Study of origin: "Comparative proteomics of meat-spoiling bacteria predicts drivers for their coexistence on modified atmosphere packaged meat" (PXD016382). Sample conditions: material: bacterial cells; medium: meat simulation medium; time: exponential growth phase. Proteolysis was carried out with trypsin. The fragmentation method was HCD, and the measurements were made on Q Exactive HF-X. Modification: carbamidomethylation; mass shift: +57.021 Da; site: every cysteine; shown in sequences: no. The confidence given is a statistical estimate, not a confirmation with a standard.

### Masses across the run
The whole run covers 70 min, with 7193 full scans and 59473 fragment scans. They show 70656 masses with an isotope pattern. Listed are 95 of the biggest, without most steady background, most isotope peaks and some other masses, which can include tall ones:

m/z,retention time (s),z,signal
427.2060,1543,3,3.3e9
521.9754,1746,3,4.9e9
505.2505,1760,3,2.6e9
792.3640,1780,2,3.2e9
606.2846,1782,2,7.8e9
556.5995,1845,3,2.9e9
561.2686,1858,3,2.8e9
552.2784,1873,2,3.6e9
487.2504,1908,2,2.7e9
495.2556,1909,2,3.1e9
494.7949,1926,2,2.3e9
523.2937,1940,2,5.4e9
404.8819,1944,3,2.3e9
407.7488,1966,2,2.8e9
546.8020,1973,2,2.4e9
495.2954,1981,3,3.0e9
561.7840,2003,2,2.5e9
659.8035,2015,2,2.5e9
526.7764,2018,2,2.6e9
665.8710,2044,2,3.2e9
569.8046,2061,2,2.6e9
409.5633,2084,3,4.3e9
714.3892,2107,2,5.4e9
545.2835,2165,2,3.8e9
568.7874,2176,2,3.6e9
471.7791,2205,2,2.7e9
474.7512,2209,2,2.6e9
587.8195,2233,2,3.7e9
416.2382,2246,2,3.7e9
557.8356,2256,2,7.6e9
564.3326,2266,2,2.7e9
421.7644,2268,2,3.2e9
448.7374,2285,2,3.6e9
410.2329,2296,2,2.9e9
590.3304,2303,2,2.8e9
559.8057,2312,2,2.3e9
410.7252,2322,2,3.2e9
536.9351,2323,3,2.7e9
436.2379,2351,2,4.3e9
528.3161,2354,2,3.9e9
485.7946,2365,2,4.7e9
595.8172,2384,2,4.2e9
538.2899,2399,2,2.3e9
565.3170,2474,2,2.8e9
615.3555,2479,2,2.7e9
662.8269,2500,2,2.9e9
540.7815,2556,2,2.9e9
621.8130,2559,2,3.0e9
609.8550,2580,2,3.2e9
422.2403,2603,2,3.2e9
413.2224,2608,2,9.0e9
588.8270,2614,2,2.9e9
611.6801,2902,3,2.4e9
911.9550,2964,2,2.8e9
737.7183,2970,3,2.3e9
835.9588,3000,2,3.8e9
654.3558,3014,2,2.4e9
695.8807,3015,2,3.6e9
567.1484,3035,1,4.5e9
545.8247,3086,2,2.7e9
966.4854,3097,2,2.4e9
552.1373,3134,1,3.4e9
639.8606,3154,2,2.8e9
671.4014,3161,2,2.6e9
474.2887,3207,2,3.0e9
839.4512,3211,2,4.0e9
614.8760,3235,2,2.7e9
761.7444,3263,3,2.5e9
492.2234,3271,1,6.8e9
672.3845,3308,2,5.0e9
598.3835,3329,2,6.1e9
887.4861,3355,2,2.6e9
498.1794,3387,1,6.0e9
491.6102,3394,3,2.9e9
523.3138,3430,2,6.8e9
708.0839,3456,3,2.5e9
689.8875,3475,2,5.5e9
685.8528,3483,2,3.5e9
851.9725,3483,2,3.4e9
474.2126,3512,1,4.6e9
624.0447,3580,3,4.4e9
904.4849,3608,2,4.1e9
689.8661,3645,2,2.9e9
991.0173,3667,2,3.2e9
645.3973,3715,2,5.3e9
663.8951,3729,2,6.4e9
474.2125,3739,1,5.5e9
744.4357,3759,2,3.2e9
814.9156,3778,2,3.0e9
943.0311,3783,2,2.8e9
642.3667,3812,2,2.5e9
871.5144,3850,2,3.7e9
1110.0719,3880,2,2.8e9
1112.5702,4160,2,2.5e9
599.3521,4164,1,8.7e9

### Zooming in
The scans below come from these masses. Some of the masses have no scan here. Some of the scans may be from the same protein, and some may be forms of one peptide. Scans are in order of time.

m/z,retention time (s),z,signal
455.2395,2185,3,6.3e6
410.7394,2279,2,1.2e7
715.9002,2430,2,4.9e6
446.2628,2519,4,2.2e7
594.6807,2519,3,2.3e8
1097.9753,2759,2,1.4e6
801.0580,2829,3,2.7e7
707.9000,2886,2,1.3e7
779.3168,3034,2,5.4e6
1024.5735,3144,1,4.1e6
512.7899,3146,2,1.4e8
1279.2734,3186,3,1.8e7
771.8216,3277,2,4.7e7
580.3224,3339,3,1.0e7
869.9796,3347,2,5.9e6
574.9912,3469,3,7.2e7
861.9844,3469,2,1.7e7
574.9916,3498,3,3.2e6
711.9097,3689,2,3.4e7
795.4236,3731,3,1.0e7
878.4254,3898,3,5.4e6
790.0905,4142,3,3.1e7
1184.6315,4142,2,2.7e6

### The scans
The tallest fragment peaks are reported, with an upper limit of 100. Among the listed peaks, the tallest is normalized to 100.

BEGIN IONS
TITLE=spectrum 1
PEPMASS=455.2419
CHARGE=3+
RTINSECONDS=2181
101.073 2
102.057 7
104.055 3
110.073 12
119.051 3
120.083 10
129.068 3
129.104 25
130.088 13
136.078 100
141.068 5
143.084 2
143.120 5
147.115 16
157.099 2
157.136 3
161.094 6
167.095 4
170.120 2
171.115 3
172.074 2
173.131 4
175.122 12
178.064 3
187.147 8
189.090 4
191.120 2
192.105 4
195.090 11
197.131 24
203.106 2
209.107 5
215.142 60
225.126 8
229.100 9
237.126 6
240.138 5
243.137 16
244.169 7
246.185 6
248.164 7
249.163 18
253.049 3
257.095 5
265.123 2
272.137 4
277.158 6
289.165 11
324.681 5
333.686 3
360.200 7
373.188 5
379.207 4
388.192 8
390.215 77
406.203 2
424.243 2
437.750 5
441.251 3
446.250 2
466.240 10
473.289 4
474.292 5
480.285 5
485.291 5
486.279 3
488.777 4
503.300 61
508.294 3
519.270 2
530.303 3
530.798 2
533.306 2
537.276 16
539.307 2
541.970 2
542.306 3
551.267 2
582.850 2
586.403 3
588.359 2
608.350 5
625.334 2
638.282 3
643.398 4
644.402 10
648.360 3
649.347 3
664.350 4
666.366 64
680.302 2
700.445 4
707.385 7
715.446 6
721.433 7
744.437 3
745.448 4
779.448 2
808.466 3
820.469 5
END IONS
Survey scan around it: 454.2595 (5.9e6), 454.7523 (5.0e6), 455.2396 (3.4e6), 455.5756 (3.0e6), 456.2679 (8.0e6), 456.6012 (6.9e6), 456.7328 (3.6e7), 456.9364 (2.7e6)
Peptide candidates:
1. NGDEKLGIASMTK (confidence 0.90)
Protein: serine-type D-Ala-D-Ala carboxypeptidase (CKN69_02330, A0A2R8A463)
Annotated peaks: 102.057 [E immonium] | 104.055 [M immonium] | 129.104 [y1-H2O] | 130.088 [y1-NH3] | 147.115 [y1] | 172.074 [b2] | 248.164 [y2] | 379.207 [y3] | 466.240 [y4] | 519.270 [y5-H2O] | 530.303 [y10-H2O^2] | 530.798 [y10-NH3^2] | 537.276 [y5] | 539.307 [y10^2] | 625.334 [y12^2] | 707.385 [y7] | 820.469 [y8]
Further peaks fit a co-eluting peptide: ELYLTNR (2+, m/z 454.75): 175.122 [y1] | 243.137 [b2] | 289.165 [y2] | 390.215 [y3] | 406.203 [b3] | 503.300 [y4] | 666.366 [y5] | 779.448 [y6]

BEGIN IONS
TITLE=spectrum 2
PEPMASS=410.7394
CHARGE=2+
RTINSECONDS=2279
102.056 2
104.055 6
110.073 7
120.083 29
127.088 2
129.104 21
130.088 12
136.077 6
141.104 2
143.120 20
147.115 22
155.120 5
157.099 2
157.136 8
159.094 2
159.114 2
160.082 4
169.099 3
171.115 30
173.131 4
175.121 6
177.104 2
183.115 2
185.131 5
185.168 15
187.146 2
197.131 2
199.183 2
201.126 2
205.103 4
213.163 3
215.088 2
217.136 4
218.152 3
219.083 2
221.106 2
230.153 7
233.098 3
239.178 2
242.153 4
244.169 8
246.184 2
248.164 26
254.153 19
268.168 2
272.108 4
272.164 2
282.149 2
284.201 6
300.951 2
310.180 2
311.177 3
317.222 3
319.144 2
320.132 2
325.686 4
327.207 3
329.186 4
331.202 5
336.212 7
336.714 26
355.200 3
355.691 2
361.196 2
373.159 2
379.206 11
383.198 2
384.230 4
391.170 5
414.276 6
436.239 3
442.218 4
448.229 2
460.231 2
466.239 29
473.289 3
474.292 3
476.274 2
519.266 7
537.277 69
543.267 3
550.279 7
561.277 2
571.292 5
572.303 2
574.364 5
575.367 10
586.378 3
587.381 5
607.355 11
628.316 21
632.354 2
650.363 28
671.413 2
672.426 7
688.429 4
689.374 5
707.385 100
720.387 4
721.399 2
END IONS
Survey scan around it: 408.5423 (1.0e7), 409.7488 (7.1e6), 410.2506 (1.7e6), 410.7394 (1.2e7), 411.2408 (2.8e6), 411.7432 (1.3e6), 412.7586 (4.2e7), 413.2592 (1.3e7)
Against scan 1, this peptide measures about 543.24 Da lighter. Shared peaks include that scan's y1, y2, y3, y4, y5 and y7.
Peptide candidates:
1. LGIASMTK (confidence 0.99)
Protein: serine-type D-Ala-D-Ala carboxypeptidase (CKN69_02330, A0A2R8A463)
Annotated peaks: 104.055 [M immonium] | 129.104 [y1-H2O] | 130.088 [y1-NH3] | 143.120 [a2] | 147.115 [y1] | 157.136 [internal IA-CO] | 171.115 [b2] | 185.131 [internal IA] | 205.103 [internal MT-CO] | 215.088 [internal MT-H2O] | 219.083 [internal SM] | 230.153 [y2-H2O] | 233.098 [internal MT] | 242.153 [internal GIA] | 248.164 [y2] | 254.153 [internal IAS-H2O] | 272.164 [internal IAS] | 284.201 [b3] | 320.132 [internal SMT] | 325.686 [y6^2] | 329.186 [internal GIAS] | 361.196 [y3-H2O] | 379.206 [y3] | 391.170 [internal ASMT] | 448.229 [y4-H2O] | 466.239 [y4] | 519.266 [y5-H2O] | 537.277 [y5] | 632.354 [y6-H2O] | 650.363 [y6] | 689.374 [y7-H2O] | 707.385 [y7]
Further peaks fit a co-eluting peptide: VGINGFGR (2+, m/z 410.23): 157.099 [b2] | 175.121 [y1] | 384.230 [b4] | 436.239 [y4] | 550.279 [y5] | 720.387 [y7]

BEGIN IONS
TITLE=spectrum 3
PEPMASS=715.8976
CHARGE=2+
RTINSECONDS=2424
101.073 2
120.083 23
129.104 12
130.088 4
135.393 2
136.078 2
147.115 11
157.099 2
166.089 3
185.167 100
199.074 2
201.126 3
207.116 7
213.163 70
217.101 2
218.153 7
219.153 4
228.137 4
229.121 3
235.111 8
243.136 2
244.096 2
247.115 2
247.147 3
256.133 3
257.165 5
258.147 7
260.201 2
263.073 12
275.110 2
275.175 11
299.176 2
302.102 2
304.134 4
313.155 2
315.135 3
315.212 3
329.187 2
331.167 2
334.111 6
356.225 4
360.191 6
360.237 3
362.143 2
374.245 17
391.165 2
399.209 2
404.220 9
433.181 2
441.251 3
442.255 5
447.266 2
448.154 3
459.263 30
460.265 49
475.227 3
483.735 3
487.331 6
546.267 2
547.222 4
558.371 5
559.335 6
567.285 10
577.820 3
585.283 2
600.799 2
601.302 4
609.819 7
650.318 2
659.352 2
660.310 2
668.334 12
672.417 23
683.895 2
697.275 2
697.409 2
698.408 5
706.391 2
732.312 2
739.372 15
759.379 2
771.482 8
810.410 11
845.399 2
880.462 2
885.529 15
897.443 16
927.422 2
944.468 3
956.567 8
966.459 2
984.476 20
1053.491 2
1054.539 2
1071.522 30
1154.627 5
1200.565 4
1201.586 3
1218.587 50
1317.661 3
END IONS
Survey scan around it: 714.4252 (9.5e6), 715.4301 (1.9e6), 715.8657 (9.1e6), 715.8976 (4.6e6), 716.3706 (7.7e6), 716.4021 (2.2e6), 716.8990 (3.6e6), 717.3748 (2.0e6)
Peptide candidates:
1. LVM[Oxidation]DANVNAIVQK (confidence 0.99)
Protein: serine-type D-Ala-D-Ala carboxypeptidase (CKN69_02330, A0A2R8A463)
Annotated peaks: 101.073 [Q immonium] | 129.104 [y1-H2O] | 130.088 [y1-NH3] | 147.115 [y1] | 185.167 [a2] | 213.163 [b2] | 228.137 [internal VQ] | 247.115 [internal VM[Oxidation]] | 257.165 [y2-H2O] | 258.147 [y2-NH3] | 263.073 [internal M[Oxidation]D] | 275.175 [y2] | 299.176 [internal NAI] | 334.111 [internal M[Oxidation]DA] | 362.143 [internal VM[Oxidation]D] | 374.245 [y3] | 433.181 [internal VM[Oxidation]DA] | 448.154 [internal M[Oxidation]DAN] | 475.227 [b4] | 487.331 [y4] | 546.267 [b5] | 558.371 [y5] | 577.820 [y11-CH4SO^2] | 601.302 [y11-NH3^2] | 609.819 [y11^2] | 659.352 [y12^2] | 660.310 [b6] | 672.417 [y6] | 683.895 [parent-CH4SO^2] | 759.379 [b7] | 771.482 [y7] | 880.462 [b9-CH4SO] | 885.529 [y8] | 944.468 [b9] | 956.567 [y9] | 1154.627 [y11-CH4SO]
Further peaks fit a co-eluting peptide: IVFSSSAATYGEAK (2+, m/z 715.87): 218.153 [y2] | 404.220 [y4] | 447.266 [b4] | 567.285 [y5] | 668.334 [y6] | 739.372 [y7] | 810.410 [y8] | 897.443 [y9] | 984.476 [y10] | 1218.587 [y12]

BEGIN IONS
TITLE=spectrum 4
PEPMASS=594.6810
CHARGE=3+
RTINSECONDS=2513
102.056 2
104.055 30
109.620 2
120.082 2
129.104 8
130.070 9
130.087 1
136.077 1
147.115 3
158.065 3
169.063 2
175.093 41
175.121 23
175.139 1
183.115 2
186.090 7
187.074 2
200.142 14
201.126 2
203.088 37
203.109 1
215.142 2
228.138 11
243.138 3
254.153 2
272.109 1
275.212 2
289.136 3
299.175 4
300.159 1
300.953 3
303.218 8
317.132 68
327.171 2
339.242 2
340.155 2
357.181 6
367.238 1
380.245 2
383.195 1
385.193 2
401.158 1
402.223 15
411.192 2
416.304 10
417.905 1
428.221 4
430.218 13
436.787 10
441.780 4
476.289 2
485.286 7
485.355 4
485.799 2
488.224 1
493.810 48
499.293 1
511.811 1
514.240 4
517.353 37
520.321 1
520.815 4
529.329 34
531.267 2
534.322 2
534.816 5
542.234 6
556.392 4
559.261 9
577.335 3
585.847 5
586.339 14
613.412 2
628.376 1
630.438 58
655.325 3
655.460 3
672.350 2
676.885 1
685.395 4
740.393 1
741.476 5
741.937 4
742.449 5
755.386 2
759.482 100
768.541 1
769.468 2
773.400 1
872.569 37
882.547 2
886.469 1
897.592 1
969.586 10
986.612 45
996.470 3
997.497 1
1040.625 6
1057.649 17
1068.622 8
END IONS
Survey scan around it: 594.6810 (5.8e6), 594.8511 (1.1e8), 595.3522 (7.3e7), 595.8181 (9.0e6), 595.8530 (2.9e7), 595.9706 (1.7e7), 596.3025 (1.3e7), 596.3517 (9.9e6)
Peptide candidates:
1. EGLLNDDKELVAPIKK (confidence 0.90)
Protein: serine-type D-Ala-D-Ala carboxypeptidase (CKN69_02330, A0A2R8A463)
Annotated peaks: 102.056 [a1] | 129.104 [y1-H2O] | 130.087 [y1-NH3] | 147.115 [y1] | 169.063 [b2-H2O] | 187.074 [b2] | 275.212 [y2] | 300.159 [b3] | 485.355 [y4] | 556.392 [y5] | 628.376 [y11^2] | 655.460 [y6] | 676.885 [y12-NH3^2] | 685.395 [y12^2] | 741.937 [y13^2] | 768.541 [y7] | 897.592 [y8] | 996.470 [b9-H2O]
Further peaks fit a co-eluting peptide: MANLEITLKR (2+, m/z 594.85): 175.121 [y1] | 203.088 [b2] | 303.218 [y2] | 317.132 [b3] | 416.304 [y3] | 430.218 [b4] | 517.353 [y4] | 559.261 [b5] | 630.438 [y5] | 672.350 [b6] | 759.482 [y6] | 773.400 [b7] | 872.569 [y7] | 986.612 [y8] | 1057.649 [y9]

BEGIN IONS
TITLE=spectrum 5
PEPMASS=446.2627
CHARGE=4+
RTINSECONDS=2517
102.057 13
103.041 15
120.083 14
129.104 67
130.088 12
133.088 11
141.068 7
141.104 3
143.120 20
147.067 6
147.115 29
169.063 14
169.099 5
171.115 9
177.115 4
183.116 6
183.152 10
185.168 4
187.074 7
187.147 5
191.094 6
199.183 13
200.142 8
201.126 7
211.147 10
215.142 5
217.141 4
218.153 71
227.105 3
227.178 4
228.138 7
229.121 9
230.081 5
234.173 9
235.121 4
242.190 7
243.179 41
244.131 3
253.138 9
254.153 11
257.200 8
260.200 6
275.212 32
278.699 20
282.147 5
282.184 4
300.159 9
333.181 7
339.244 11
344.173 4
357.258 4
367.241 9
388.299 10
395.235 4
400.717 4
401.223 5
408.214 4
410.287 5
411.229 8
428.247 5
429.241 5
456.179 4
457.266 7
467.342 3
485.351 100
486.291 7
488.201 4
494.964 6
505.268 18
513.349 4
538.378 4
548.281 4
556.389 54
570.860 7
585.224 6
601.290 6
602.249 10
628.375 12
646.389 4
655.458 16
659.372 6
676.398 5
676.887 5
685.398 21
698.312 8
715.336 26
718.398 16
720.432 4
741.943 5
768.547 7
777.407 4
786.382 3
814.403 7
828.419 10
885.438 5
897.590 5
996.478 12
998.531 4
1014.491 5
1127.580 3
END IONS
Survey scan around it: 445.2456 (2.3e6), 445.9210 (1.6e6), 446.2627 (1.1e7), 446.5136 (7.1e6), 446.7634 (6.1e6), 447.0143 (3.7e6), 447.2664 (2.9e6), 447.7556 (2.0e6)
The same neutral mass as scan 4, in a different charge state and at about the same time. Recurring here: that scan's y4, y5, y6, y7, y8, y11^2, y12^2 and y13^2.
Peptide candidates:
1. EGLLNDDKELVAPIKK (confidence 0.99)
Protein: serine-type D-Ala-D-Ala carboxypeptidase (CKN69_02330, A0A2R8A463)
Annotated peaks: 102.057 [a1] | 129.104 [y1-H2O] | 130.088 [y1-NH3] | 141.104 [internal AP-CO] | 143.120 [internal GL-CO] | 147.115 [y1] | 169.063 [b2-H2O] | 169.099 [internal AP] | 171.115 [internal GL] | 183.152 [internal PI-CO] | 187.074 [b2] | 199.183 [internal LL-CO] | 200.142 [internal LN-CO] | 211.147 [internal PI] | 227.178 [internal LL] | 228.138 [internal LN] | 230.081 [internal ND] | 242.190 [internal IK] | 243.179 [y4^2] | 244.131 [internal DK] | 257.200 [y2-H2O] | 275.212 [y2] | 278.699 [y5^2] | 282.147 [b3-H2O] | 282.184 [internal API] | 300.159 [b3] | 339.244 [internal PIK] | 388.299 [y3] | 395.235 [b4-H2O] | 457.266 [y12^3] | 467.342 [y4-H2O] | 485.351 [y4] | 494.964 [y13^3] | 513.349 [y9^2] | 556.389 [y5] | 570.860 [y10^2] | 628.375 [y11^2] | 655.458 [y6] | 676.398 [y12-H2O^2] | 676.887 [y12-NH3^2] | 685.398 [y12^2] | 741.943 [y13^2] | 768.547 [y7] | 885.438 [b8] | 897.590 [y8] | 996.478 [b9-H2O] | 1014.491 [b9] | 1127.580 [b10]

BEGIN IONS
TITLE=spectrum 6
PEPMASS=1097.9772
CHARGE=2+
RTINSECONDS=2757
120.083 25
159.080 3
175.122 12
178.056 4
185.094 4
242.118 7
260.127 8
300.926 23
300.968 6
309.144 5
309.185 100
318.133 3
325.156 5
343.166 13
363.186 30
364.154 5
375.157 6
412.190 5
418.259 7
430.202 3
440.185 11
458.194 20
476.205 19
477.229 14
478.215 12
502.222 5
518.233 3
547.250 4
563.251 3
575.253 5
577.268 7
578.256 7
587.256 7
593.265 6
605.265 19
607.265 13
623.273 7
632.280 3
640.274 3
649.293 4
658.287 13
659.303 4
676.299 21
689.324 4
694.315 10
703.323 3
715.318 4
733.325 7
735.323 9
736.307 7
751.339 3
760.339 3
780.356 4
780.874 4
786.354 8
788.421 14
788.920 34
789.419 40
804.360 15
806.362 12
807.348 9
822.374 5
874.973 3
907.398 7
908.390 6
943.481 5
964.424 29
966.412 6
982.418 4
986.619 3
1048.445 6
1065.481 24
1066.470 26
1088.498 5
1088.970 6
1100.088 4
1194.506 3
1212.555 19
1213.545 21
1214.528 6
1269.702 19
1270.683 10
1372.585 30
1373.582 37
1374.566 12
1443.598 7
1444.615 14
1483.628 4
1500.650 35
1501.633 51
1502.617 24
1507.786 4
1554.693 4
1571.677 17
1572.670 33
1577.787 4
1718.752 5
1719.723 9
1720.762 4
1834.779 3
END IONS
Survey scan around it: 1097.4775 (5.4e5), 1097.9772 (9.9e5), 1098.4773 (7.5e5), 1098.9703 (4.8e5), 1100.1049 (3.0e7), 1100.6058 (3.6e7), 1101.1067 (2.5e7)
Peptide candidates:
1. TGTTDFAGACFTGTAEENGMR at M+1 (confidence 0.95)
Protein: serine-type D-Ala-D-Ala carboxypeptidase (CKN69_02330, A0A2R8A463)
Annotated peaks: 120.083 [F immonium] | 159.080 [b2] | 175.122 [y1] | 242.118 [b3-H2O] | 260.127 [b3] | 318.133 [internal TTD] | 343.166 [b4-H2O] | 363.186 [y3] | 364.154 [internal TDF] | 375.157 [internal GTTD] | 458.194 [b5-H2O] | 476.205 [b5] | 477.229 [y4] | 605.265 [b6-H2O] | 623.273 [b6] | 676.299 [b7-H2O] | 694.315 [b7] | 733.325 [b8-H2O] | 735.323 [y6] | 751.339 [b8] | 786.354 [y15^2] | 804.360 [b9-H2O] | 806.362 [y7] | 822.374 [b9] | 907.398 [y8] | 908.390 [y17-H2O^2] | 964.424 [y9] | 982.418 [b10] | 1048.445 [y10-NH3] | 1065.481 [y10] | 1088.970 [parent-NH3^2] | 1212.555 [y11] | 1372.585 [y12] | 1373.582 [y12 M+1] | 1443.598 [y13] | 1483.628 [y14-NH3] | 1500.650 [y14] | 1571.677 [y15] | 1572.670 [y15 M+1] | 1718.752 [y16]

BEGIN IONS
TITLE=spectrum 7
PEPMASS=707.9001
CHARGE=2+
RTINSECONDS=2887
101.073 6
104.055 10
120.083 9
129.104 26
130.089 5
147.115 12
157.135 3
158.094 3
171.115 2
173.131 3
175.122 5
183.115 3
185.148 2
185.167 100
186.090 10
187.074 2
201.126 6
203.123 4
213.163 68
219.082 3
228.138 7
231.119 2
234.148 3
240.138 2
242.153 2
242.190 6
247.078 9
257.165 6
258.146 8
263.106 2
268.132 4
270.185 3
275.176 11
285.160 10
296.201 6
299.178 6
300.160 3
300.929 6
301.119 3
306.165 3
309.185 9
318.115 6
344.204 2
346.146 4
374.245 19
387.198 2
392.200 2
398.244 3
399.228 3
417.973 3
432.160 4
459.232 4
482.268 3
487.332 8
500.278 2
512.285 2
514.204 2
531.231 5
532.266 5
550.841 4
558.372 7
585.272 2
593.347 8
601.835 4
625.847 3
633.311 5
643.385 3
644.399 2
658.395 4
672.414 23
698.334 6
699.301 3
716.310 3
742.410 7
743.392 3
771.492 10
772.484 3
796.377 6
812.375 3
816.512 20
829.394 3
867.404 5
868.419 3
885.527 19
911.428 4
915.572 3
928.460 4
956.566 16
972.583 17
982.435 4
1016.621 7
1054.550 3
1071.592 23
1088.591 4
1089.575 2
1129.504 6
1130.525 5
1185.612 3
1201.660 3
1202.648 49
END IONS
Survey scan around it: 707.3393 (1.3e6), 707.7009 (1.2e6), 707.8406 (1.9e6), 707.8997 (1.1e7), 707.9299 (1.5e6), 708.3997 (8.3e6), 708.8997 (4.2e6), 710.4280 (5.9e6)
Relative to scan 3, the neutral mass is about 16.00 Da lighter. Shared peaks include scan 3's y1, y2, y3, y4, y5, y6, y8 and y9. Moved by the same mass: scan 3's b4 to 459.232, b7 to 743.392, b9 to 928.460.
Peptide candidates:
1. LVMDANVNAIVQK (confidence 0.99)
Protein: serine-type D-Ala-D-Ala carboxypeptidase (CKN69_02330, A0A2R8A463)
Annotated peaks: 101.073 [Q immonium] | 104.055 [M immonium] | 129.104 [y1-H2O] | 130.089 [y1-NH3] | 147.115 [y1] | 158.094 [internal AN-CO] | 185.167 [a2] | 186.090 [internal AN] | 187.074 [internal DA] | 203.123 [internal VM-CO] | 213.163 [b2] | 219.082 [internal MD-CO] | 228.138 [internal VQ] | 231.119 [internal VM] | 247.078 [internal MD] | 257.165 [y2-H2O] | 258.146 [y2-NH3] | 275.176 [y2] | 285.160 [internal ANV] | 301.119 [internal DAN] | 318.115 [internal MDA] | 344.204 [b3] | 346.146 [internal VMD] | 374.245 [y3] | 398.244 [internal VNAI] | 432.160 [internal MDAN] | 459.232 [b4] | 487.332 [y4] | 558.372 [y5] | 672.414 [y6] | 743.392 [b7] | 885.527 [y8] | 928.460 [b9] | 956.566 [y9] | 1071.592 [y10] | 1185.612 [y11-NH3] | 1202.648 [y11]

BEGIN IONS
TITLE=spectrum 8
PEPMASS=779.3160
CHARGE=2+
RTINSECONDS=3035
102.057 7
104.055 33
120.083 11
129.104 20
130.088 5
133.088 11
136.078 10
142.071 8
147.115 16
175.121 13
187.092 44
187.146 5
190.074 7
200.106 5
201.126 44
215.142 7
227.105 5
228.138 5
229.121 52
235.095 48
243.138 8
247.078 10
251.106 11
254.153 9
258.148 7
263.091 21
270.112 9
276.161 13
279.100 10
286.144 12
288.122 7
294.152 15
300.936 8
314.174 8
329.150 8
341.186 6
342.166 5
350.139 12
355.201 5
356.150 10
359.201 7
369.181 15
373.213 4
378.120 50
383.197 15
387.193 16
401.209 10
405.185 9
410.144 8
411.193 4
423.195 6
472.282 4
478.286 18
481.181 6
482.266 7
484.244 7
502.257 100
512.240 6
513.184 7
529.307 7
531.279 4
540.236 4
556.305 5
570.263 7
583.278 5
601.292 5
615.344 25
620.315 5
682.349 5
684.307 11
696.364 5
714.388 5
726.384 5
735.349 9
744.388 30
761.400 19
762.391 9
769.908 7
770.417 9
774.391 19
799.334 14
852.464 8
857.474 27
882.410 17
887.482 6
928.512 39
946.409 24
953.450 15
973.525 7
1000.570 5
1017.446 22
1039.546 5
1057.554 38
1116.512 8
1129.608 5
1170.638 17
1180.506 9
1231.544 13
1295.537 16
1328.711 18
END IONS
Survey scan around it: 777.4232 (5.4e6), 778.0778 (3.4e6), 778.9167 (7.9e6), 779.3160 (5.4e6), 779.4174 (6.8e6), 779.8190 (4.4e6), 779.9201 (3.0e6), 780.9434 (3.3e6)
Peptide candidates:
1. MMDYAFDNFEM[Oxidation]K (confidence 0.99)
Protein: serine-type D-Ala-D-Ala carboxypeptidase (CKN69_02330, A0A2R8A463)
Annotated peaks: 102.057 [E immonium] | 104.055 [M immonium] | 120.083 [F immonium] | 129.104 [y1-H2O] | 130.088 [y1-NH3] | 136.078 [Y immonium] | 147.115 [y1] | 235.095 [a2] | 263.091 [b2] | 294.152 [y2] | 350.139 [internal DYA] | 378.120 [b3] | 405.185 [y3-H2O] | 410.144 [internal MDY] | 423.195 [y3] | 481.181 [internal MDYA] | 570.263 [y4] | 620.315 [y5-CH4SO] | 684.307 [y5] | 799.334 [y6] | 882.410 [y7-CH4SO] | 946.409 [y7] | 953.450 [y8-CH4SO] | 1017.446 [y8] | 1116.512 [y9-CH4SO] | 1180.506 [y9] | 1231.544 [y10-CH4SO] | 1295.537 [y10]

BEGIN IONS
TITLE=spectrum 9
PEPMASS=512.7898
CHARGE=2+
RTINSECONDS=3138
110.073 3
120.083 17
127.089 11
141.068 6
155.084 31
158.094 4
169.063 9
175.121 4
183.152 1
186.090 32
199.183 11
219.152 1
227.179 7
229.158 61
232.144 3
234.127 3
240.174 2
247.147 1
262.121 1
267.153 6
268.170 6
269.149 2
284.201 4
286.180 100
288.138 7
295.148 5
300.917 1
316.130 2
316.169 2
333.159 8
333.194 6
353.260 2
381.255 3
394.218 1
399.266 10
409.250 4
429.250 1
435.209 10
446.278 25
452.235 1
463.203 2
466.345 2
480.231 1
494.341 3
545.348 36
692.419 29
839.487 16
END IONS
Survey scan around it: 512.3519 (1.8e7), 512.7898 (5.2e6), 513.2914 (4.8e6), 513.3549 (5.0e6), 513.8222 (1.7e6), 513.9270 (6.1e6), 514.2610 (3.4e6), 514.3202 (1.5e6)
Peptide candidates:
1. ANFFVLTGR (confidence 0.99)
Protein: serine-type D-Ala-D-Ala carboxypeptidase (CKN69_02330, A0A2R8A463)
Annotated peaks: 120.083 [F immonium] | 158.094 [a2] | 169.063 [b2-NH3] | 175.121 [y1] | 186.090 [b2] | 232.144 [y2] | 316.130 [b3-NH3] | 316.169 [y3-NH3] | 333.159 [b3] | 333.194 [y3] | 394.218 [internal FFV] | 429.250 [y4-NH3] | 446.278 [y4] | 452.235 [a4] | 463.203 [b4-NH3] | 480.231 [b4] | 545.348 [y5] | 692.419 [y6] | 839.487 [y7]

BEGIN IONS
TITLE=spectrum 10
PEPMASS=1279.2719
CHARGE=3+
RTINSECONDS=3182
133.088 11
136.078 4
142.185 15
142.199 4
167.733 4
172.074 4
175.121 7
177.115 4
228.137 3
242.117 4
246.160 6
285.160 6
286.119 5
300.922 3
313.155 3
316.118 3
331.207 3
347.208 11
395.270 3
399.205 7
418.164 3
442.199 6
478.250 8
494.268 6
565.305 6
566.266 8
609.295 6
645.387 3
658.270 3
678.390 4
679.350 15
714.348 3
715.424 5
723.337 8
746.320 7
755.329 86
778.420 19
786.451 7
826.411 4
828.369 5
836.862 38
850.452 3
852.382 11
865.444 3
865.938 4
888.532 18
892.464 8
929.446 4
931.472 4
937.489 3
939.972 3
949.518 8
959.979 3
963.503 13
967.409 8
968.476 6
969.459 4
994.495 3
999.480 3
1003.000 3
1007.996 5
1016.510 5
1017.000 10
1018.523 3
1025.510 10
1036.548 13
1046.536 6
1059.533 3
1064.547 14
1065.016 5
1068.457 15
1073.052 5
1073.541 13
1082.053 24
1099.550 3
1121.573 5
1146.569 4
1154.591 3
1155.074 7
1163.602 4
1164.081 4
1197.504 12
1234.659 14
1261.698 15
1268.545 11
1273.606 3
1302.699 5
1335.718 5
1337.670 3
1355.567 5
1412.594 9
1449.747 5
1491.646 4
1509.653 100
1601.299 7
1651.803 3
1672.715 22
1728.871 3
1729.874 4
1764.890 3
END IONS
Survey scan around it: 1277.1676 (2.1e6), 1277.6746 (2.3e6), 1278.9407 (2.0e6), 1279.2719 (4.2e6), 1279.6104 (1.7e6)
Peptide candidates:
1. AEDIHLVNATGLTNSDLNGNIYPGSAETDENMMTAR at M+1 (confidence 0.98)
Protein: serine-type D-Ala-D-Ala carboxypeptidase (CKN69_02330, A0A2R8A463)
Annotated peaks: 136.078 [Y immonium] | 172.074 [internal NG] | 175.121 [y1] | 228.137 [internal LN] | 242.117 [internal PGS] | 246.160 [y2] | 285.160 [internal VNA] | 286.119 [internal NGN] | 313.155 [internal PGSA] | 316.118 [b3] | 347.208 [y3] | 399.205 [internal LNGN] | 418.164 [internal TNSD] | 442.199 [internal PGSAE] | 478.250 [y4] | 566.266 [b5] | 609.295 [y5] | 679.350 [b6] | 723.337 [y6] | 746.320 [y14-H2O^2] | 755.329 [y14^2] | 778.420 [b7] | 826.411 [b16^2] | 836.862 [y15^2] | 852.382 [y7] | 892.464 [b8] | 939.972 [b18^2] | 959.979 [b19-NH3^2] | 963.503 [b9] | 967.409 [y8] | 1016.510 [b20-H2O^2] | 1017.000 [b20-NH3^2] | 1025.510 [b20^2] | 1046.536 [b10-H2O] | 1064.547 [b10] | 1068.457 [y9] | 1073.052 [b21-H2O^2] | 1073.541 [b21-NH3^2] | 1082.053 [b21^2] | 1121.573 [b11] | 1155.074 [b22-NH3^2] | 1197.504 [y10] | 1234.659 [b12] | 1268.545 [y11] | 1335.718 [b13] | 1355.567 [y12] | 1412.594 [y13] | 1449.747 [b14] | 1491.646 [y14-H2O] | 1509.653 [y14] | 1651.803 [b16] | 1672.715 [y15] | 1764.890 [b17]

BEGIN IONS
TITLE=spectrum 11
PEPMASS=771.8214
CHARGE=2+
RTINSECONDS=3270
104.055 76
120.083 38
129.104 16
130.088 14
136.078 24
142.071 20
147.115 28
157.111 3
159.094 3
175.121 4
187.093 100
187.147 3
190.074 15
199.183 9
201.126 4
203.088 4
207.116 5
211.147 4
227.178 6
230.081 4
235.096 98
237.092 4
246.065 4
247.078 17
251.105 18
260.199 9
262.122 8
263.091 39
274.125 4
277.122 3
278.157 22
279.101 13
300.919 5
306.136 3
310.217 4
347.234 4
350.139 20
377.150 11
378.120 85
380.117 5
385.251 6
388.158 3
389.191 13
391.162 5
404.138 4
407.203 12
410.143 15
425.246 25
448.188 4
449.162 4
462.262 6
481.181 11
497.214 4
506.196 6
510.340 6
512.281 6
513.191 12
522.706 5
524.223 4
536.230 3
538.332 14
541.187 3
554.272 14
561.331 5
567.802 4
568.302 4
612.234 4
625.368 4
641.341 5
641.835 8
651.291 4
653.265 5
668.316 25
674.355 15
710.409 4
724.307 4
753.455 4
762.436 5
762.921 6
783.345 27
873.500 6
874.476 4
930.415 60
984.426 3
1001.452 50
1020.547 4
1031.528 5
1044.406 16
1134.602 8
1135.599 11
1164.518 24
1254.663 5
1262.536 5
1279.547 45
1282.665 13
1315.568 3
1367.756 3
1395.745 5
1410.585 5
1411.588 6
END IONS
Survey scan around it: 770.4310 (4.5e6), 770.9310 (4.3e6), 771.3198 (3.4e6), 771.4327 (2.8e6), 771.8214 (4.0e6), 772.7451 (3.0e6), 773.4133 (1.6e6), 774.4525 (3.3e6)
Peptide candidates:
1. MMDYAFDNFEMK at M+1 (confidence 0.99)
Protein: serine-type D-Ala-D-Ala carboxypeptidase (CKN69_02330, A0A2R8A463)
Annotated peaks: 104.055 [M immonium] | 120.083 [F immonium] | 129.104 [y1-H2O] | 130.088 [y1-NH3] | 136.078 [Y immonium] | 147.115 [y1] | 230.081 [internal DN] | 235.096 [a2] | 247.078 [internal MD] | 251.105 [internal DY-CO] | 262.122 [internal NF] | 263.091 [b2] | 277.122 [internal FE] | 278.157 [y2] | 279.101 [internal DY] | 350.139 [internal DYA] | 377.150 [internal FDN] | 378.120 [b3] | 389.191 [y3-H2O] | 407.203 [y3] | 410.143 [internal MDY] | 448.188 [internal AFDN] | 481.181 [internal MDYA] | 506.196 [internal DNFE] | 513.191 [a4] | 524.223 [internal FDNF] | 541.187 [b4] | 554.272 [y4] | 651.291 [y5-NH3] | 668.316 [y5] | 783.345 [y6] | 930.415 [y7] | 984.426 [y8-NH3] | 1001.452 [y8] | 1164.518 [y9] | 1279.547 [y10] | 1410.585 [y11] | 1411.588 [y11 M+1]

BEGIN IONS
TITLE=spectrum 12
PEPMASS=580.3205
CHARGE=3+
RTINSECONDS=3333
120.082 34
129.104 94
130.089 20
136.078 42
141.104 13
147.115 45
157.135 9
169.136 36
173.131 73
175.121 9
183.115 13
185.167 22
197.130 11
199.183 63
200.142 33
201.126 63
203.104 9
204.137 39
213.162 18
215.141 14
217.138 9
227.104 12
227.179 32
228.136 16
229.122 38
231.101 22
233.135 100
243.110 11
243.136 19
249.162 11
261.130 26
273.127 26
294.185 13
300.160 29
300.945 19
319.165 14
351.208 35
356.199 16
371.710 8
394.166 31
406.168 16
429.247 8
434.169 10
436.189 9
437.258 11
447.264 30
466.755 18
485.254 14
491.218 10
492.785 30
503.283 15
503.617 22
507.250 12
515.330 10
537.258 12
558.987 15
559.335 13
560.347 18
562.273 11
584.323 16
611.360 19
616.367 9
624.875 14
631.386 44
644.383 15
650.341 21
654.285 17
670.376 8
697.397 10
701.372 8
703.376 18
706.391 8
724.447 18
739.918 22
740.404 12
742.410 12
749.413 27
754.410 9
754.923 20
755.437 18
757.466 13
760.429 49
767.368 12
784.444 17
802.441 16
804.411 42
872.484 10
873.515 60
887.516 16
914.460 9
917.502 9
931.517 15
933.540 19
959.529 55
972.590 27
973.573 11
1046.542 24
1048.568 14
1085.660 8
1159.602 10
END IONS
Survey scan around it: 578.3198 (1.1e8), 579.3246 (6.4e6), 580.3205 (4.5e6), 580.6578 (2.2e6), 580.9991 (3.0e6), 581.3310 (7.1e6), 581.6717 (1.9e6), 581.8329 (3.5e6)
Peptide candidates:
1. M[Oxidation]ITEYLVLEAIKDGK (confidence 0.99)
Protein: serine-type D-Ala-D-Ala carboxypeptidase (CKN69_02330, A0A2R8A463)
Annotated peaks: 129.104 [y1-H2O] | 130.089 [y1-NH3] | 136.078 [Y immonium] | 147.115 [y1] | 197.130 [b2-CH4SO] | 204.137 [y2] | 233.135 [a2] | 261.130 [b2] | 319.165 [y3] | 371.710 [y7-H2O^2] | 394.166 [internal TEY] | 429.247 [y4-H2O] | 437.258 [y8^2] | 447.264 [y4] | 491.218 [b4] | 507.250 [internal ITEY] | 558.987 [parent-CH4SO^3] | 560.347 [y5] | 624.875 [y11^2] | 631.386 [y6] | 654.285 [b5] | 703.376 [b6-CH4SO] | 739.918 [y13^2] | 742.410 [y7-H2O] | 760.429 [y7] | 767.368 [b6] | 802.441 [b7-CH4SO] | 873.515 [y8] | 972.590 [y9] | 1085.660 [y10]

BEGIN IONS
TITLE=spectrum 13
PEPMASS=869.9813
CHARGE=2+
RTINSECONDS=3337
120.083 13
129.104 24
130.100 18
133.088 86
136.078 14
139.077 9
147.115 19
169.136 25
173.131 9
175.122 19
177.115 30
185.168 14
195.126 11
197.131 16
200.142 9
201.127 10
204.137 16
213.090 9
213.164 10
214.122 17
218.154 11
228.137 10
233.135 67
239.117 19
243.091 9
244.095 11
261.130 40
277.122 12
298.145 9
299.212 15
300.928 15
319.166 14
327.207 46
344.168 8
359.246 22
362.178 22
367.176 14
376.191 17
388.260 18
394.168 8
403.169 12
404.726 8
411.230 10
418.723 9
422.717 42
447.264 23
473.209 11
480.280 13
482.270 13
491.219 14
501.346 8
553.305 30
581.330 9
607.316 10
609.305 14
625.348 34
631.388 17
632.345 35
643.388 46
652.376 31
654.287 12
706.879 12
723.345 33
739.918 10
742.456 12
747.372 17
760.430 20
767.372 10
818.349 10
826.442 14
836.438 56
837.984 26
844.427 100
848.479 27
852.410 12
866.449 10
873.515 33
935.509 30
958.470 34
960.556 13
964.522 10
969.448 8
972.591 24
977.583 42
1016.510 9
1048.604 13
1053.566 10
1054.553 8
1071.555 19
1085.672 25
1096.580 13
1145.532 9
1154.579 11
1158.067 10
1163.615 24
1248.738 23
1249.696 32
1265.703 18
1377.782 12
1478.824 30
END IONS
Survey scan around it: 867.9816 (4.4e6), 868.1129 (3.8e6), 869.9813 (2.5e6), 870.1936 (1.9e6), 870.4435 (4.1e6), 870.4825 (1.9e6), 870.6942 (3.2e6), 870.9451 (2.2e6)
Same neutral mass as scan 12, in a different charge state and at about the same time. Recurring here: that scan's y3, y4, y6, y7, y8, y9, y10 and y13^2.
Peptide candidates:
1. M[Oxidation]ITEYLVLEAIKDGK (confidence 0.99)
Protein: serine-type D-Ala-D-Ala carboxypeptidase (CKN69_02330, A0A2R8A463)
Annotated peaks: 129.104 [y1-H2O] | 136.078 [Y immonium] | 147.115 [y1] | 197.131 [b2-CH4SO] | 204.137 [y2] | 233.135 [a2] | 261.130 [b2] | 319.166 [y3] | 344.168 [b3-H2O] | 362.178 [b3] | 394.168 [internal TEY] | 447.264 [y4] | 473.209 [b4-H2O] | 491.219 [b4] | 631.388 [y6] | 654.287 [b5] | 739.918 [y13^2] | 760.430 [y7] | 767.372 [b6] | 837.984 [parent-CH4SO^2] | 866.449 [b7] | 873.515 [y8] | 972.591 [y9] | 1085.672 [y10] | 1248.738 [y11] | 1377.782 [y12] | 1478.824 [y13]

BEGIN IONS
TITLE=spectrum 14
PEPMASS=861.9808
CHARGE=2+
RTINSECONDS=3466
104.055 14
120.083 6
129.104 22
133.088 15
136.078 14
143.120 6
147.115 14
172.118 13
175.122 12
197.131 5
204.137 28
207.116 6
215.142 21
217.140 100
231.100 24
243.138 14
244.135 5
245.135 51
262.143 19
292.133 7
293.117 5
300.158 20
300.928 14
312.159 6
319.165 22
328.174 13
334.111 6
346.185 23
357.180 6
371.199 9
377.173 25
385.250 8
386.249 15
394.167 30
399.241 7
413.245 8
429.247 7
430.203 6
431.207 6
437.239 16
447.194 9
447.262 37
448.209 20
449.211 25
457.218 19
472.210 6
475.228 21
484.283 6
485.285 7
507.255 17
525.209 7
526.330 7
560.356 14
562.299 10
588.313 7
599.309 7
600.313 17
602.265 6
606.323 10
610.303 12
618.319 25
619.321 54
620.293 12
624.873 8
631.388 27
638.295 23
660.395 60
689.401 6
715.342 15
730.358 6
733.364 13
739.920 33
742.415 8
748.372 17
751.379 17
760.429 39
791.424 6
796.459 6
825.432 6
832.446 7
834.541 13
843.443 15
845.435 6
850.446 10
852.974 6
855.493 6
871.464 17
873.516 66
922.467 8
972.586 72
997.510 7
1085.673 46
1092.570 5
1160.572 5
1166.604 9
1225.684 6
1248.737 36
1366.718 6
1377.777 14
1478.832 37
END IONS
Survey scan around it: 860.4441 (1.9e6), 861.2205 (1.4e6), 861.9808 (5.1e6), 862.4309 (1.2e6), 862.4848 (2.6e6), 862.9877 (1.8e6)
Relative to scan 12, this peptide measures about 15.99 Da lighter. The peaks in common include scan 12's y4, y6, y7, y8, y9, y10, y11^2 and y13^2. Shifted by that mass: scan 12's b2 to 245.135, b4 to 475.228, b5 to 638.295, b6 to 751.379.
Peptide candidates:
1. MITEYLVLEAIKDGK (confidence 0.99)
Protein: serine-type D-Ala-D-Ala carboxypeptidase (CKN69_02330, A0A2R8A463)
Annotated peaks: 104.055 [M immonium] | 129.104 [y1-H2O] | 136.078 [Y immonium] | 147.115 [y1] | 197.131 [internal IT-H2O] | 204.137 [y2] | 215.142 [internal IT] | 217.140 [a2] | 231.100 [internal TE] | 243.138 [internal LE] | 245.135 [b2] | 293.117 [internal EY] | 319.165 [y3] | 328.174 [b3-H2O] | 346.185 [b3] | 394.167 [internal TEY] | 413.245 [internal VLEA] | 429.247 [y4-H2O] | 447.262 [y4] | 457.218 [b4-H2O] | 475.228 [b4] | 507.255 [internal ITEY] | 610.303 [a5] | 624.873 [y11^2] | 631.388 [y6] | 638.295 [b5] | 689.401 [y12^2] | 733.364 [b6-H2O] | 739.920 [y13^2] | 742.415 [y7-H2O] | 751.379 [b6] | 760.429 [y7] | 796.459 [y14^2] | 832.446 [b7-H2O] | 850.446 [b7] | 852.974 [parent-H2O^2] | 873.516 [y8] | 972.586 [y9] | 1085.673 [y10] | 1092.570 [b9] | 1248.737 [y11] | 1377.777 [y12] | 1478.832 [y13]

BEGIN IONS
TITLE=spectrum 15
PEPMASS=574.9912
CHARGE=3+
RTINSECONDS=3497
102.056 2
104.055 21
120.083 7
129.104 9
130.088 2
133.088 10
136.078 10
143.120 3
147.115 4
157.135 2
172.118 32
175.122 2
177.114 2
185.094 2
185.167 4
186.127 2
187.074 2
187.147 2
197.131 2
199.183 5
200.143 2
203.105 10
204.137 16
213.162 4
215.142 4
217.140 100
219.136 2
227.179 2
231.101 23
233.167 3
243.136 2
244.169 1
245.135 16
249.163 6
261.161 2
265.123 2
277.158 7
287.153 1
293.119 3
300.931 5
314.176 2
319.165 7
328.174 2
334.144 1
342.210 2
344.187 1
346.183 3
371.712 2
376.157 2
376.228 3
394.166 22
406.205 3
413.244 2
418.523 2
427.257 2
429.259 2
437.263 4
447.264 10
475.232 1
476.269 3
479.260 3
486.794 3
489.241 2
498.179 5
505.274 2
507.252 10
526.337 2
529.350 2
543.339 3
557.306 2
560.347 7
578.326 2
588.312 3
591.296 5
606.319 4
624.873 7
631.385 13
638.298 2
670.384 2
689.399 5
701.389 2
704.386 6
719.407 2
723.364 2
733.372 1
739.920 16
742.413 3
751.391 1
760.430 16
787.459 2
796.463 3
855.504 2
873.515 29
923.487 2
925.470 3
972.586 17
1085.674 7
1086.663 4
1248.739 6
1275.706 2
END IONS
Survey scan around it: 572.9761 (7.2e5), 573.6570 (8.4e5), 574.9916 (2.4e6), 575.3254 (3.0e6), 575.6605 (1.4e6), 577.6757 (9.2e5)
Same neutral mass as scan 14, in a different charge state. The peaks in common include scan 14's y8, y9, y10, y11, y11^2, y12^2, y13^2 and y14^2.
Peptide candidates:
1. MITEYLVLEAIKDGK (confidence 0.99)
Protein: serine-type D-Ala-D-Ala carboxypeptidase (CKN69_02330, A0A2R8A463)
Annotated peaks: 102.056 [E immonium] | 104.055 [M immonium] | 129.104 [y1-H2O] | 130.088 [y1-NH3] | 136.078 [Y immonium] | 147.115 [y1] | 185.167 [internal LV-CO] | 186.127 [y2-H2O] | 187.147 [internal IT-CO] | 197.131 [internal IT-H2O] | 203.105 [internal TE-CO] | 204.137 [y2] | 213.162 [internal LV] | 215.142 [internal IT] | 217.140 [a2] | 231.101 [internal TE] | 243.136 [internal LE] | 245.135 [b2] | 249.163 [internal YL-CO] | 265.123 [internal EY-CO] | 277.158 [internal YL] | 293.119 [internal EY] | 314.176 [internal LEA] | 319.165 [y3] | 328.174 [b3-H2O] | 342.210 [internal VLE] | 344.187 [internal ITE] | 346.183 [b3] | 371.712 [y7-H2O^2] | 376.157 [internal TEY-H2O] | 376.228 [internal YLV] | 394.166 [internal TEY] | 406.205 [internal EYL] | 413.244 [internal VLEA] | 437.263 [y8^2] | 447.264 [y4] | 475.232 [b4] | 486.794 [y9^2] | 505.274 [internal EYLV] | 507.252 [internal ITEY] | 543.339 [y10^2] | 560.347 [y5] | 624.873 [y11^2] | 631.385 [y6] | 638.298 [b5] | 689.399 [y12^2] | 733.372 [b6-H2O] | 739.920 [y13^2] | 742.413 [y7-H2O] | 760.430 [y7] | 787.459 [y14-H2O^2] | 796.463 [y14^2] | 855.504 [y8-H2O] | 873.515 [y8] | 972.586 [y9] | 1085.674 [y10] | 1248.739 [y11]
Further peaks fit a co-eluting peptide: EGFLLDGFPR (2+, m/z 575.81): 175.122 [y1] | 187.074 [b2] | 334.144 [b3] | 476.269 [y4] | 591.296 [y5] | 704.386 [y6]

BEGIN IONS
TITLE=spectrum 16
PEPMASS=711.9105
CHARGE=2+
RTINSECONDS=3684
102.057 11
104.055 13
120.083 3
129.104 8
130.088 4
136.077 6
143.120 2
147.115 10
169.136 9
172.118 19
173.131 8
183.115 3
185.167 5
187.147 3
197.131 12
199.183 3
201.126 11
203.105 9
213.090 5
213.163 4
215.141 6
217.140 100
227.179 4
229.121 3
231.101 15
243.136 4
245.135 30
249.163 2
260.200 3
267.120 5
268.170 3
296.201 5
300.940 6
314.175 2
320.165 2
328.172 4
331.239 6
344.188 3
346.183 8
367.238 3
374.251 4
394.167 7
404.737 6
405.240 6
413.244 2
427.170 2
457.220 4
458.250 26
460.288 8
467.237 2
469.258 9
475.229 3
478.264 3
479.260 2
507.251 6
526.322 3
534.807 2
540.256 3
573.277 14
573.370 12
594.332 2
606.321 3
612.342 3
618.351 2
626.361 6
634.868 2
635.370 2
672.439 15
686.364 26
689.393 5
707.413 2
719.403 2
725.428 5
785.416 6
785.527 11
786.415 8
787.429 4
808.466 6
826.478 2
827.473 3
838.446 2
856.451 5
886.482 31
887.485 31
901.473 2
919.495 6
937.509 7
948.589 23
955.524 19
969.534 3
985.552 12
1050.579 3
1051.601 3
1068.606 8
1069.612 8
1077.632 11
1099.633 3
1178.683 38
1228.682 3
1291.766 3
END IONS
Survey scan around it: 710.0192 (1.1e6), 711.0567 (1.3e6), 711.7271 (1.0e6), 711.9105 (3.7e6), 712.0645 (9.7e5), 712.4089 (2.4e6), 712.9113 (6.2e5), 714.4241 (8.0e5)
Against scan 14, the neutral mass is about 300.14 Da lighter. Recurring here: scan 14's b2, b3, b4 and y1. Shifted by that mass: that scan's y6 to 331.239 (y3 here), y8 to 573.370 (y5 here), y9 to 672.439 (y6 here), y10 to 785.527 (y7 here), y11 to 948.589 (y8 here).
Peptide candidates:
1. MITEYLVLEAIK (confidence 0.99)
Protein: serine-type D-Ala-D-Ala carboxypeptidase (CKN69_02330, A0A2R8A463)
Annotated peaks: 102.057 [E immonium] | 104.055 [M immonium] | 129.104 [y1-H2O] | 130.088 [y1-NH3] | 136.077 [Y immonium] | 147.115 [y1] | 217.140 [a2] | 245.135 [b2] | 260.200 [y2] | 314.175 [internal LEA] | 328.172 [b3-H2O] | 331.239 [y3] | 344.188 [internal ITE] | 346.183 [b3] | 394.167 [internal TEY] | 413.244 [internal VLEA] | 457.220 [b4-H2O] | 475.229 [b4] | 507.251 [internal ITEY] | 573.370 [y5] | 672.439 [y6] | 785.527 [y7] | 948.589 [y8] | 1077.632 [y9] | 1178.683 [y10] | 1291.766 [y11]

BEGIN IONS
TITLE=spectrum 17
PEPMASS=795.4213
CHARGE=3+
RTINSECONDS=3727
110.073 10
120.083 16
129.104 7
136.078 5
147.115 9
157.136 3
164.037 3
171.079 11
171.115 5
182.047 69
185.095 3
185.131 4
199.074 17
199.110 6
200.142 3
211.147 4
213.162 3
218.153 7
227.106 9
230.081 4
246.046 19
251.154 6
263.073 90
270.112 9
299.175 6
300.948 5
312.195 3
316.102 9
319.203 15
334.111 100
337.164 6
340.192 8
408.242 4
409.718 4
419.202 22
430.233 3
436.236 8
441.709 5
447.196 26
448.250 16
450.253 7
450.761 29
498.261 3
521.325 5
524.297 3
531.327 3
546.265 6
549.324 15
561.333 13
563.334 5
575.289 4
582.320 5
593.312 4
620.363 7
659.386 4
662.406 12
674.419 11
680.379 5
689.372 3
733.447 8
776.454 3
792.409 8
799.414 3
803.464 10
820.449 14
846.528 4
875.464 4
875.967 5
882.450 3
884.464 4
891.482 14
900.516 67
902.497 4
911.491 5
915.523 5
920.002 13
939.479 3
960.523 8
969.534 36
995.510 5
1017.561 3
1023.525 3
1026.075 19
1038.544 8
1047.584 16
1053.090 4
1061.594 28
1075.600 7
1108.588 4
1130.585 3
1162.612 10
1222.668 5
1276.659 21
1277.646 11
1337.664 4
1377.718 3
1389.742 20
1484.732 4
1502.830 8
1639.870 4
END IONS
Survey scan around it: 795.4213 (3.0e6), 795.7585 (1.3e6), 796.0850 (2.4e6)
Peptide candidates:
1. DM[Oxidation]AIVAQHLLNDFPEIIETAK (confidence 0.99)
Protein: serine-type D-Ala-D-Ala carboxypeptidase (CKN69_02330, A0A2R8A463)
Annotated peaks: 110.073 [H immonium] | 120.083 [F immonium] | 129.104 [y1-H2O] | 147.115 [y1] | 157.136 [internal AI-CO] | 171.115 [internal VA] | 185.131 [internal AI] | 199.074 [b2-CH4SO] | 199.110 [internal PE-CO] | 200.142 [y2-H2O] | 213.162 [internal IV] | 218.153 [y2] | 227.106 [internal PE] | 230.081 [internal ND] | 251.154 [internal HL] | 263.073 [b2] | 270.112 [b3-CH4SO] | 299.175 [internal VAQ] | 316.102 [b3-H2O] | 319.203 [y3] | 334.111 [b3] | 337.164 [internal AQH] | 340.192 [internal PEI] | 419.202 [a4] | 430.233 [y4-H2O] | 436.236 [internal VAQH] | 447.196 [b4] | 448.250 [y4] | 450.253 [internal AQHL] | 450.761 [y8^2] | 498.261 [b9^2] | 524.297 [y9^2] | 546.265 [b5] | 561.333 [y5] | 582.320 [internal PEIIE] | 674.419 [y6] | 803.464 [y7] | 820.449 [y14^2] | 875.464 [y15-H2O^2] | 875.967 [y15-NH3^2] | 900.516 [y8] | 911.491 [y16-NH3^2] | 920.002 [y16^2] | 960.523 [y17-H2O^2] | 969.534 [y17^2] | 995.510 [b9] | 1017.561 [y18-NH3^2] | 1026.075 [y18^2] | 1047.584 [y9] | 1053.090 [y19-NH3^2] | 1061.594 [y19^2] | 1108.588 [b10] | 1162.612 [y10] | 1276.659 [y11] | 1337.664 [b12] | 1389.742 [y12] | 1484.732 [b13] | 1502.830 [y13]

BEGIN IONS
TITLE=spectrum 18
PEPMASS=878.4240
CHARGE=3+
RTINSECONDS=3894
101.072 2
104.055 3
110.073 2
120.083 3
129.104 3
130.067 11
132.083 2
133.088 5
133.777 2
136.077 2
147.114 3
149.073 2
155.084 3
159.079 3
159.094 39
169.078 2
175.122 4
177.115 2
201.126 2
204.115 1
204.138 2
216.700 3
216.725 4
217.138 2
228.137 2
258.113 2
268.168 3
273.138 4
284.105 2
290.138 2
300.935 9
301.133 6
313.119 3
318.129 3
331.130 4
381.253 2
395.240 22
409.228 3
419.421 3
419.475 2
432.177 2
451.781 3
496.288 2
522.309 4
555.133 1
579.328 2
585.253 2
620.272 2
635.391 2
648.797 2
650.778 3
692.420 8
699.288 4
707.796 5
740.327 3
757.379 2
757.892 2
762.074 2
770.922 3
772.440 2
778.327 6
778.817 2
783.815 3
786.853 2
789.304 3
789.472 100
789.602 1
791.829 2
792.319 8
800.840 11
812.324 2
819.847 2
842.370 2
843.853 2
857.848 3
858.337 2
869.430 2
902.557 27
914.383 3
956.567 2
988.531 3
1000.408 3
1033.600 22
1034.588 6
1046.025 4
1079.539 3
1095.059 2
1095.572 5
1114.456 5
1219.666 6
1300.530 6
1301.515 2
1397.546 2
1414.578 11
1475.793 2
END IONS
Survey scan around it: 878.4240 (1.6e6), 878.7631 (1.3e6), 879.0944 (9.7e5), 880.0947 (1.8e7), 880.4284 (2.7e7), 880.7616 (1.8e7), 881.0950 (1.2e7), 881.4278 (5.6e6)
Peptide candidates:
1. GTSDEIHMENWNWMLPGLIYAR (confidence 0.99)
Protein: serine-type D-Ala-D-Ala carboxypeptidase (CKN69_02330, A0A2R8A463)
Annotated peaks: 104.055 [M immonium] | 110.073 [H immonium] | 136.077 [Y immonium] | 155.084 [internal PG] | 159.079 [b2] | 159.094 [W immonium] | 175.122 [y1] | 268.168 [internal LPG] | 273.138 [internal NW-CO] | 290.138 [internal WM-CO] | 301.133 [internal NW] | 318.129 [internal WM] | 381.253 [internal LPGL] | 395.240 [y7^2] | 409.228 [y3] | 432.177 [internal NWM] | 451.781 [y8^2] | 522.309 [y4] | 585.253 [b6-H2O] | 635.391 [y5] | 650.778 [b11^2] | 692.420 [y6] | 699.288 [b12-NH3^2] | 707.796 [b12^2] | 740.327 [b7] | 772.440 [y7-NH3] | 789.472 [y7] | 791.829 [b13-H2O^2] | 792.319 [b13-NH3^2] | 800.840 [b13^2] | 857.848 [b14-NH3^2] | 902.557 [y8] | 914.383 [b15-NH3^2] | 1000.408 [b9] | 1033.600 [y9] | 1114.456 [b10] | 1219.666 [y10] | 1300.530 [b11] | 1397.546 [b12-NH3] | 1414.578 [b12]

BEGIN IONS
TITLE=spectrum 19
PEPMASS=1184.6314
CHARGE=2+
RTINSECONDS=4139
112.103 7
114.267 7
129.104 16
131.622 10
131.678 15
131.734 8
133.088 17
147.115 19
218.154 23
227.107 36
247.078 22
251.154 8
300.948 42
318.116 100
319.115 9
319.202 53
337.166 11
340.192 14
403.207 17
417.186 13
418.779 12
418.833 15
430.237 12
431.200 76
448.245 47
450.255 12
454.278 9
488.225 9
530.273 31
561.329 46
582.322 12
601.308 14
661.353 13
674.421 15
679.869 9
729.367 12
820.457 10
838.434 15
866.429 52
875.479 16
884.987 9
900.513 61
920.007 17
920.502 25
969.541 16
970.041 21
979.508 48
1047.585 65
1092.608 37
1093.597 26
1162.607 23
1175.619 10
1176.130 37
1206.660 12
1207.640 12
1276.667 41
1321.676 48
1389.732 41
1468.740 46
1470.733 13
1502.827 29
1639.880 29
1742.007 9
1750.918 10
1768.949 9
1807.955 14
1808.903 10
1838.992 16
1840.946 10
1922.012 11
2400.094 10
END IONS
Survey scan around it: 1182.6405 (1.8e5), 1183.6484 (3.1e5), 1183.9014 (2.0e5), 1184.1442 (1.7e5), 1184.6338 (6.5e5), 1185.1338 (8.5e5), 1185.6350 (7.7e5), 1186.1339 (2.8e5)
Compared with scan 17, this peptide measures about 15.99 Da lighter. Shared peaks include scan 17's y9, y10, y11, y12, y13, y14^2, y16^2 and y17^2. Moved by the same mass: scan 17's b2 to 247.078, b3 to 318.116, b4 to 431.200, b5 to 530.273, b9 to 979.508.
Peptide candidates:
1. DMAIVAQHLLNDFPEIIETAK (confidence 0.99)
Protein: serine-type D-Ala-D-Ala carboxypeptidase (CKN69_02330, A0A2R8A463)
Annotated peaks: 129.104 [y1-H2O] | 147.115 [y1] | 218.154 [y2] | 227.107 [internal PE] | 247.078 [b2] | 251.154 [internal HL] | 318.116 [b3] | 319.202 [y3] | 337.166 [internal AQH] | 340.192 [internal PEI] | 403.207 [a4] | 430.237 [y4-H2O] | 431.200 [b4] | 448.245 [y4] | 530.273 [b5] | 561.329 [y5] | 582.322 [internal PEIIE] | 601.308 [b6] | 674.421 [y6] | 729.367 [b7] | 820.457 [y14^2] | 838.434 [a8] | 866.429 [b8] | 875.479 [y15-H2O^2] | 900.513 [y8] | 920.007 [y16^2] | 920.502 [y16^2 M+1] | 969.541 [y17^2] | 970.041 [y17^2 M+1] | 979.508 [b9] | 1047.585 [y9] | 1092.608 [b10] | 1162.607 [y10] | 1175.619 [parent-H2O^2] | 1176.130 [parent-NH3^2] | 1206.660 [b11] | 1276.667 [y11] | 1321.676 [b12] | 1389.732 [y12] | 1468.740 [b13] | 1502.827 [y13] | 1639.880 [y14] | 1750.918 [y15-NH3] | 1807.955 [b16] | 1838.992 [y16]

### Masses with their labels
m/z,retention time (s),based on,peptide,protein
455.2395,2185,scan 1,NGDEKLGIASMTK,serine-type D-Ala-D-Ala carboxypeptidase (A0A2R8A463)
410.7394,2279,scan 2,LGIASMTK,serine-type D-Ala-D-Ala carboxypeptidase (A0A2R8A463)
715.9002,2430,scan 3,LVM[Oxidation]DANVNAIVQK,serine-type D-Ala-D-Ala carboxypeptidase (A0A2R8A463)
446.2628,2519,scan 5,EGLLNDDKELVAPIKK,serine-type D-Ala-D-Ala carboxypeptidase (A0A2R8A463)
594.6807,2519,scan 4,EGLLNDDKELVAPIKK,serine-type D-Ala-D-Ala carboxypeptidase (A0A2R8A463)
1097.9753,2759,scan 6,TGTTDFAGACFTGTAEENGMR at M+1,serine-type D-Ala-D-Ala carboxypeptidase (A0A2R8A463)
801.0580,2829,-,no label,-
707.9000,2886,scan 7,LVMDANVNAIVQK,serine-type D-Ala-D-Ala carboxypeptidase (A0A2R8A463)
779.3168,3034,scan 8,MMDYAFDNFEM[Oxidation]K,serine-type D-Ala-D-Ala carboxypeptidase (A0A2R8A463)
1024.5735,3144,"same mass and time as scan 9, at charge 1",ANFFVLTGR,serine-type D-Ala-D-Ala carboxypeptidase (A0A2R8A463)
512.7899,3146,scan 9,ANFFVLTGR,serine-type D-Ala-D-Ala carboxypeptidase (A0A2R8A463)
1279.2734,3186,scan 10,AEDIHLVNATGLTNSDLNGNIYPGSAETDENMMTAR at M+1,serine-type D-Ala-D-Ala carboxypeptidase (A0A2R8A463)
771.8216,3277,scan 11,MMDYAFDNFEMK at M+1,serine-type D-Ala-D-Ala carboxypeptidase (A0A2R8A463)
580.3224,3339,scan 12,M[Oxidation]ITEYLVLEAIKDGK,serine-type D-Ala-D-Ala carboxypeptidase (A0A2R8A463)
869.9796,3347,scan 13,M[Oxidation]ITEYLVLEAIKDGK,serine-type D-Ala-D-Ala carboxypeptidase (A0A2R8A463)
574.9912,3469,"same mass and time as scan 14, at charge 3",MITEYLVLEAIKDGK,serine-type D-Ala-D-Ala carboxypeptidase (A0A2R8A463)
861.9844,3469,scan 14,MITEYLVLEAIKDGK,serine-type D-Ala-D-Ala carboxypeptidase (A0A2R8A463)
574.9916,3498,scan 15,MITEYLVLEAIKDGK,serine-type D-Ala-D-Ala carboxypeptidase (A0A2R8A463)
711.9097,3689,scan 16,MITEYLVLEAIK,serine-type D-Ala-D-Ala carboxypeptidase (A0A2R8A463)
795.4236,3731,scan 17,DM[Oxidation]AIVAQHLLNDFPEIIETAK,serine-type D-Ala-D-Ala carboxypeptidase (A0A2R8A463)
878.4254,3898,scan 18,GTSDEIHMENWNWMLPGLIYAR,serine-type D-Ala-D-Ala carboxypeptidase (A0A2R8A463)
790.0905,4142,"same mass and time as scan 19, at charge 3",DMAIVAQHLLNDFPEIIETAK,serine-type D-Ala-D-Ala carboxypeptidase (A0A2R8A463)
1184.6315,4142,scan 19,DMAIVAQHLLNDFPEIIETAK,serine-type D-Ala-D-Ala carboxypeptidase (A0A2R8A463)

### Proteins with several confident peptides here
- Scans 1, 2, 3, 4, 5, 6, 7, 8, 9, 10, 11, 12, 13, 14, 15, 16, 17, 18 and 19: 12 peptides of serine-type D-Ala-D-Ala carboxypeptidase (CKN69_02330, A0A2R8A463). These scans cover residues 59-86, 166-222, 231-252, 260-280, 305-316, 343-355, 370-385 and 423-431 of its 441 residues.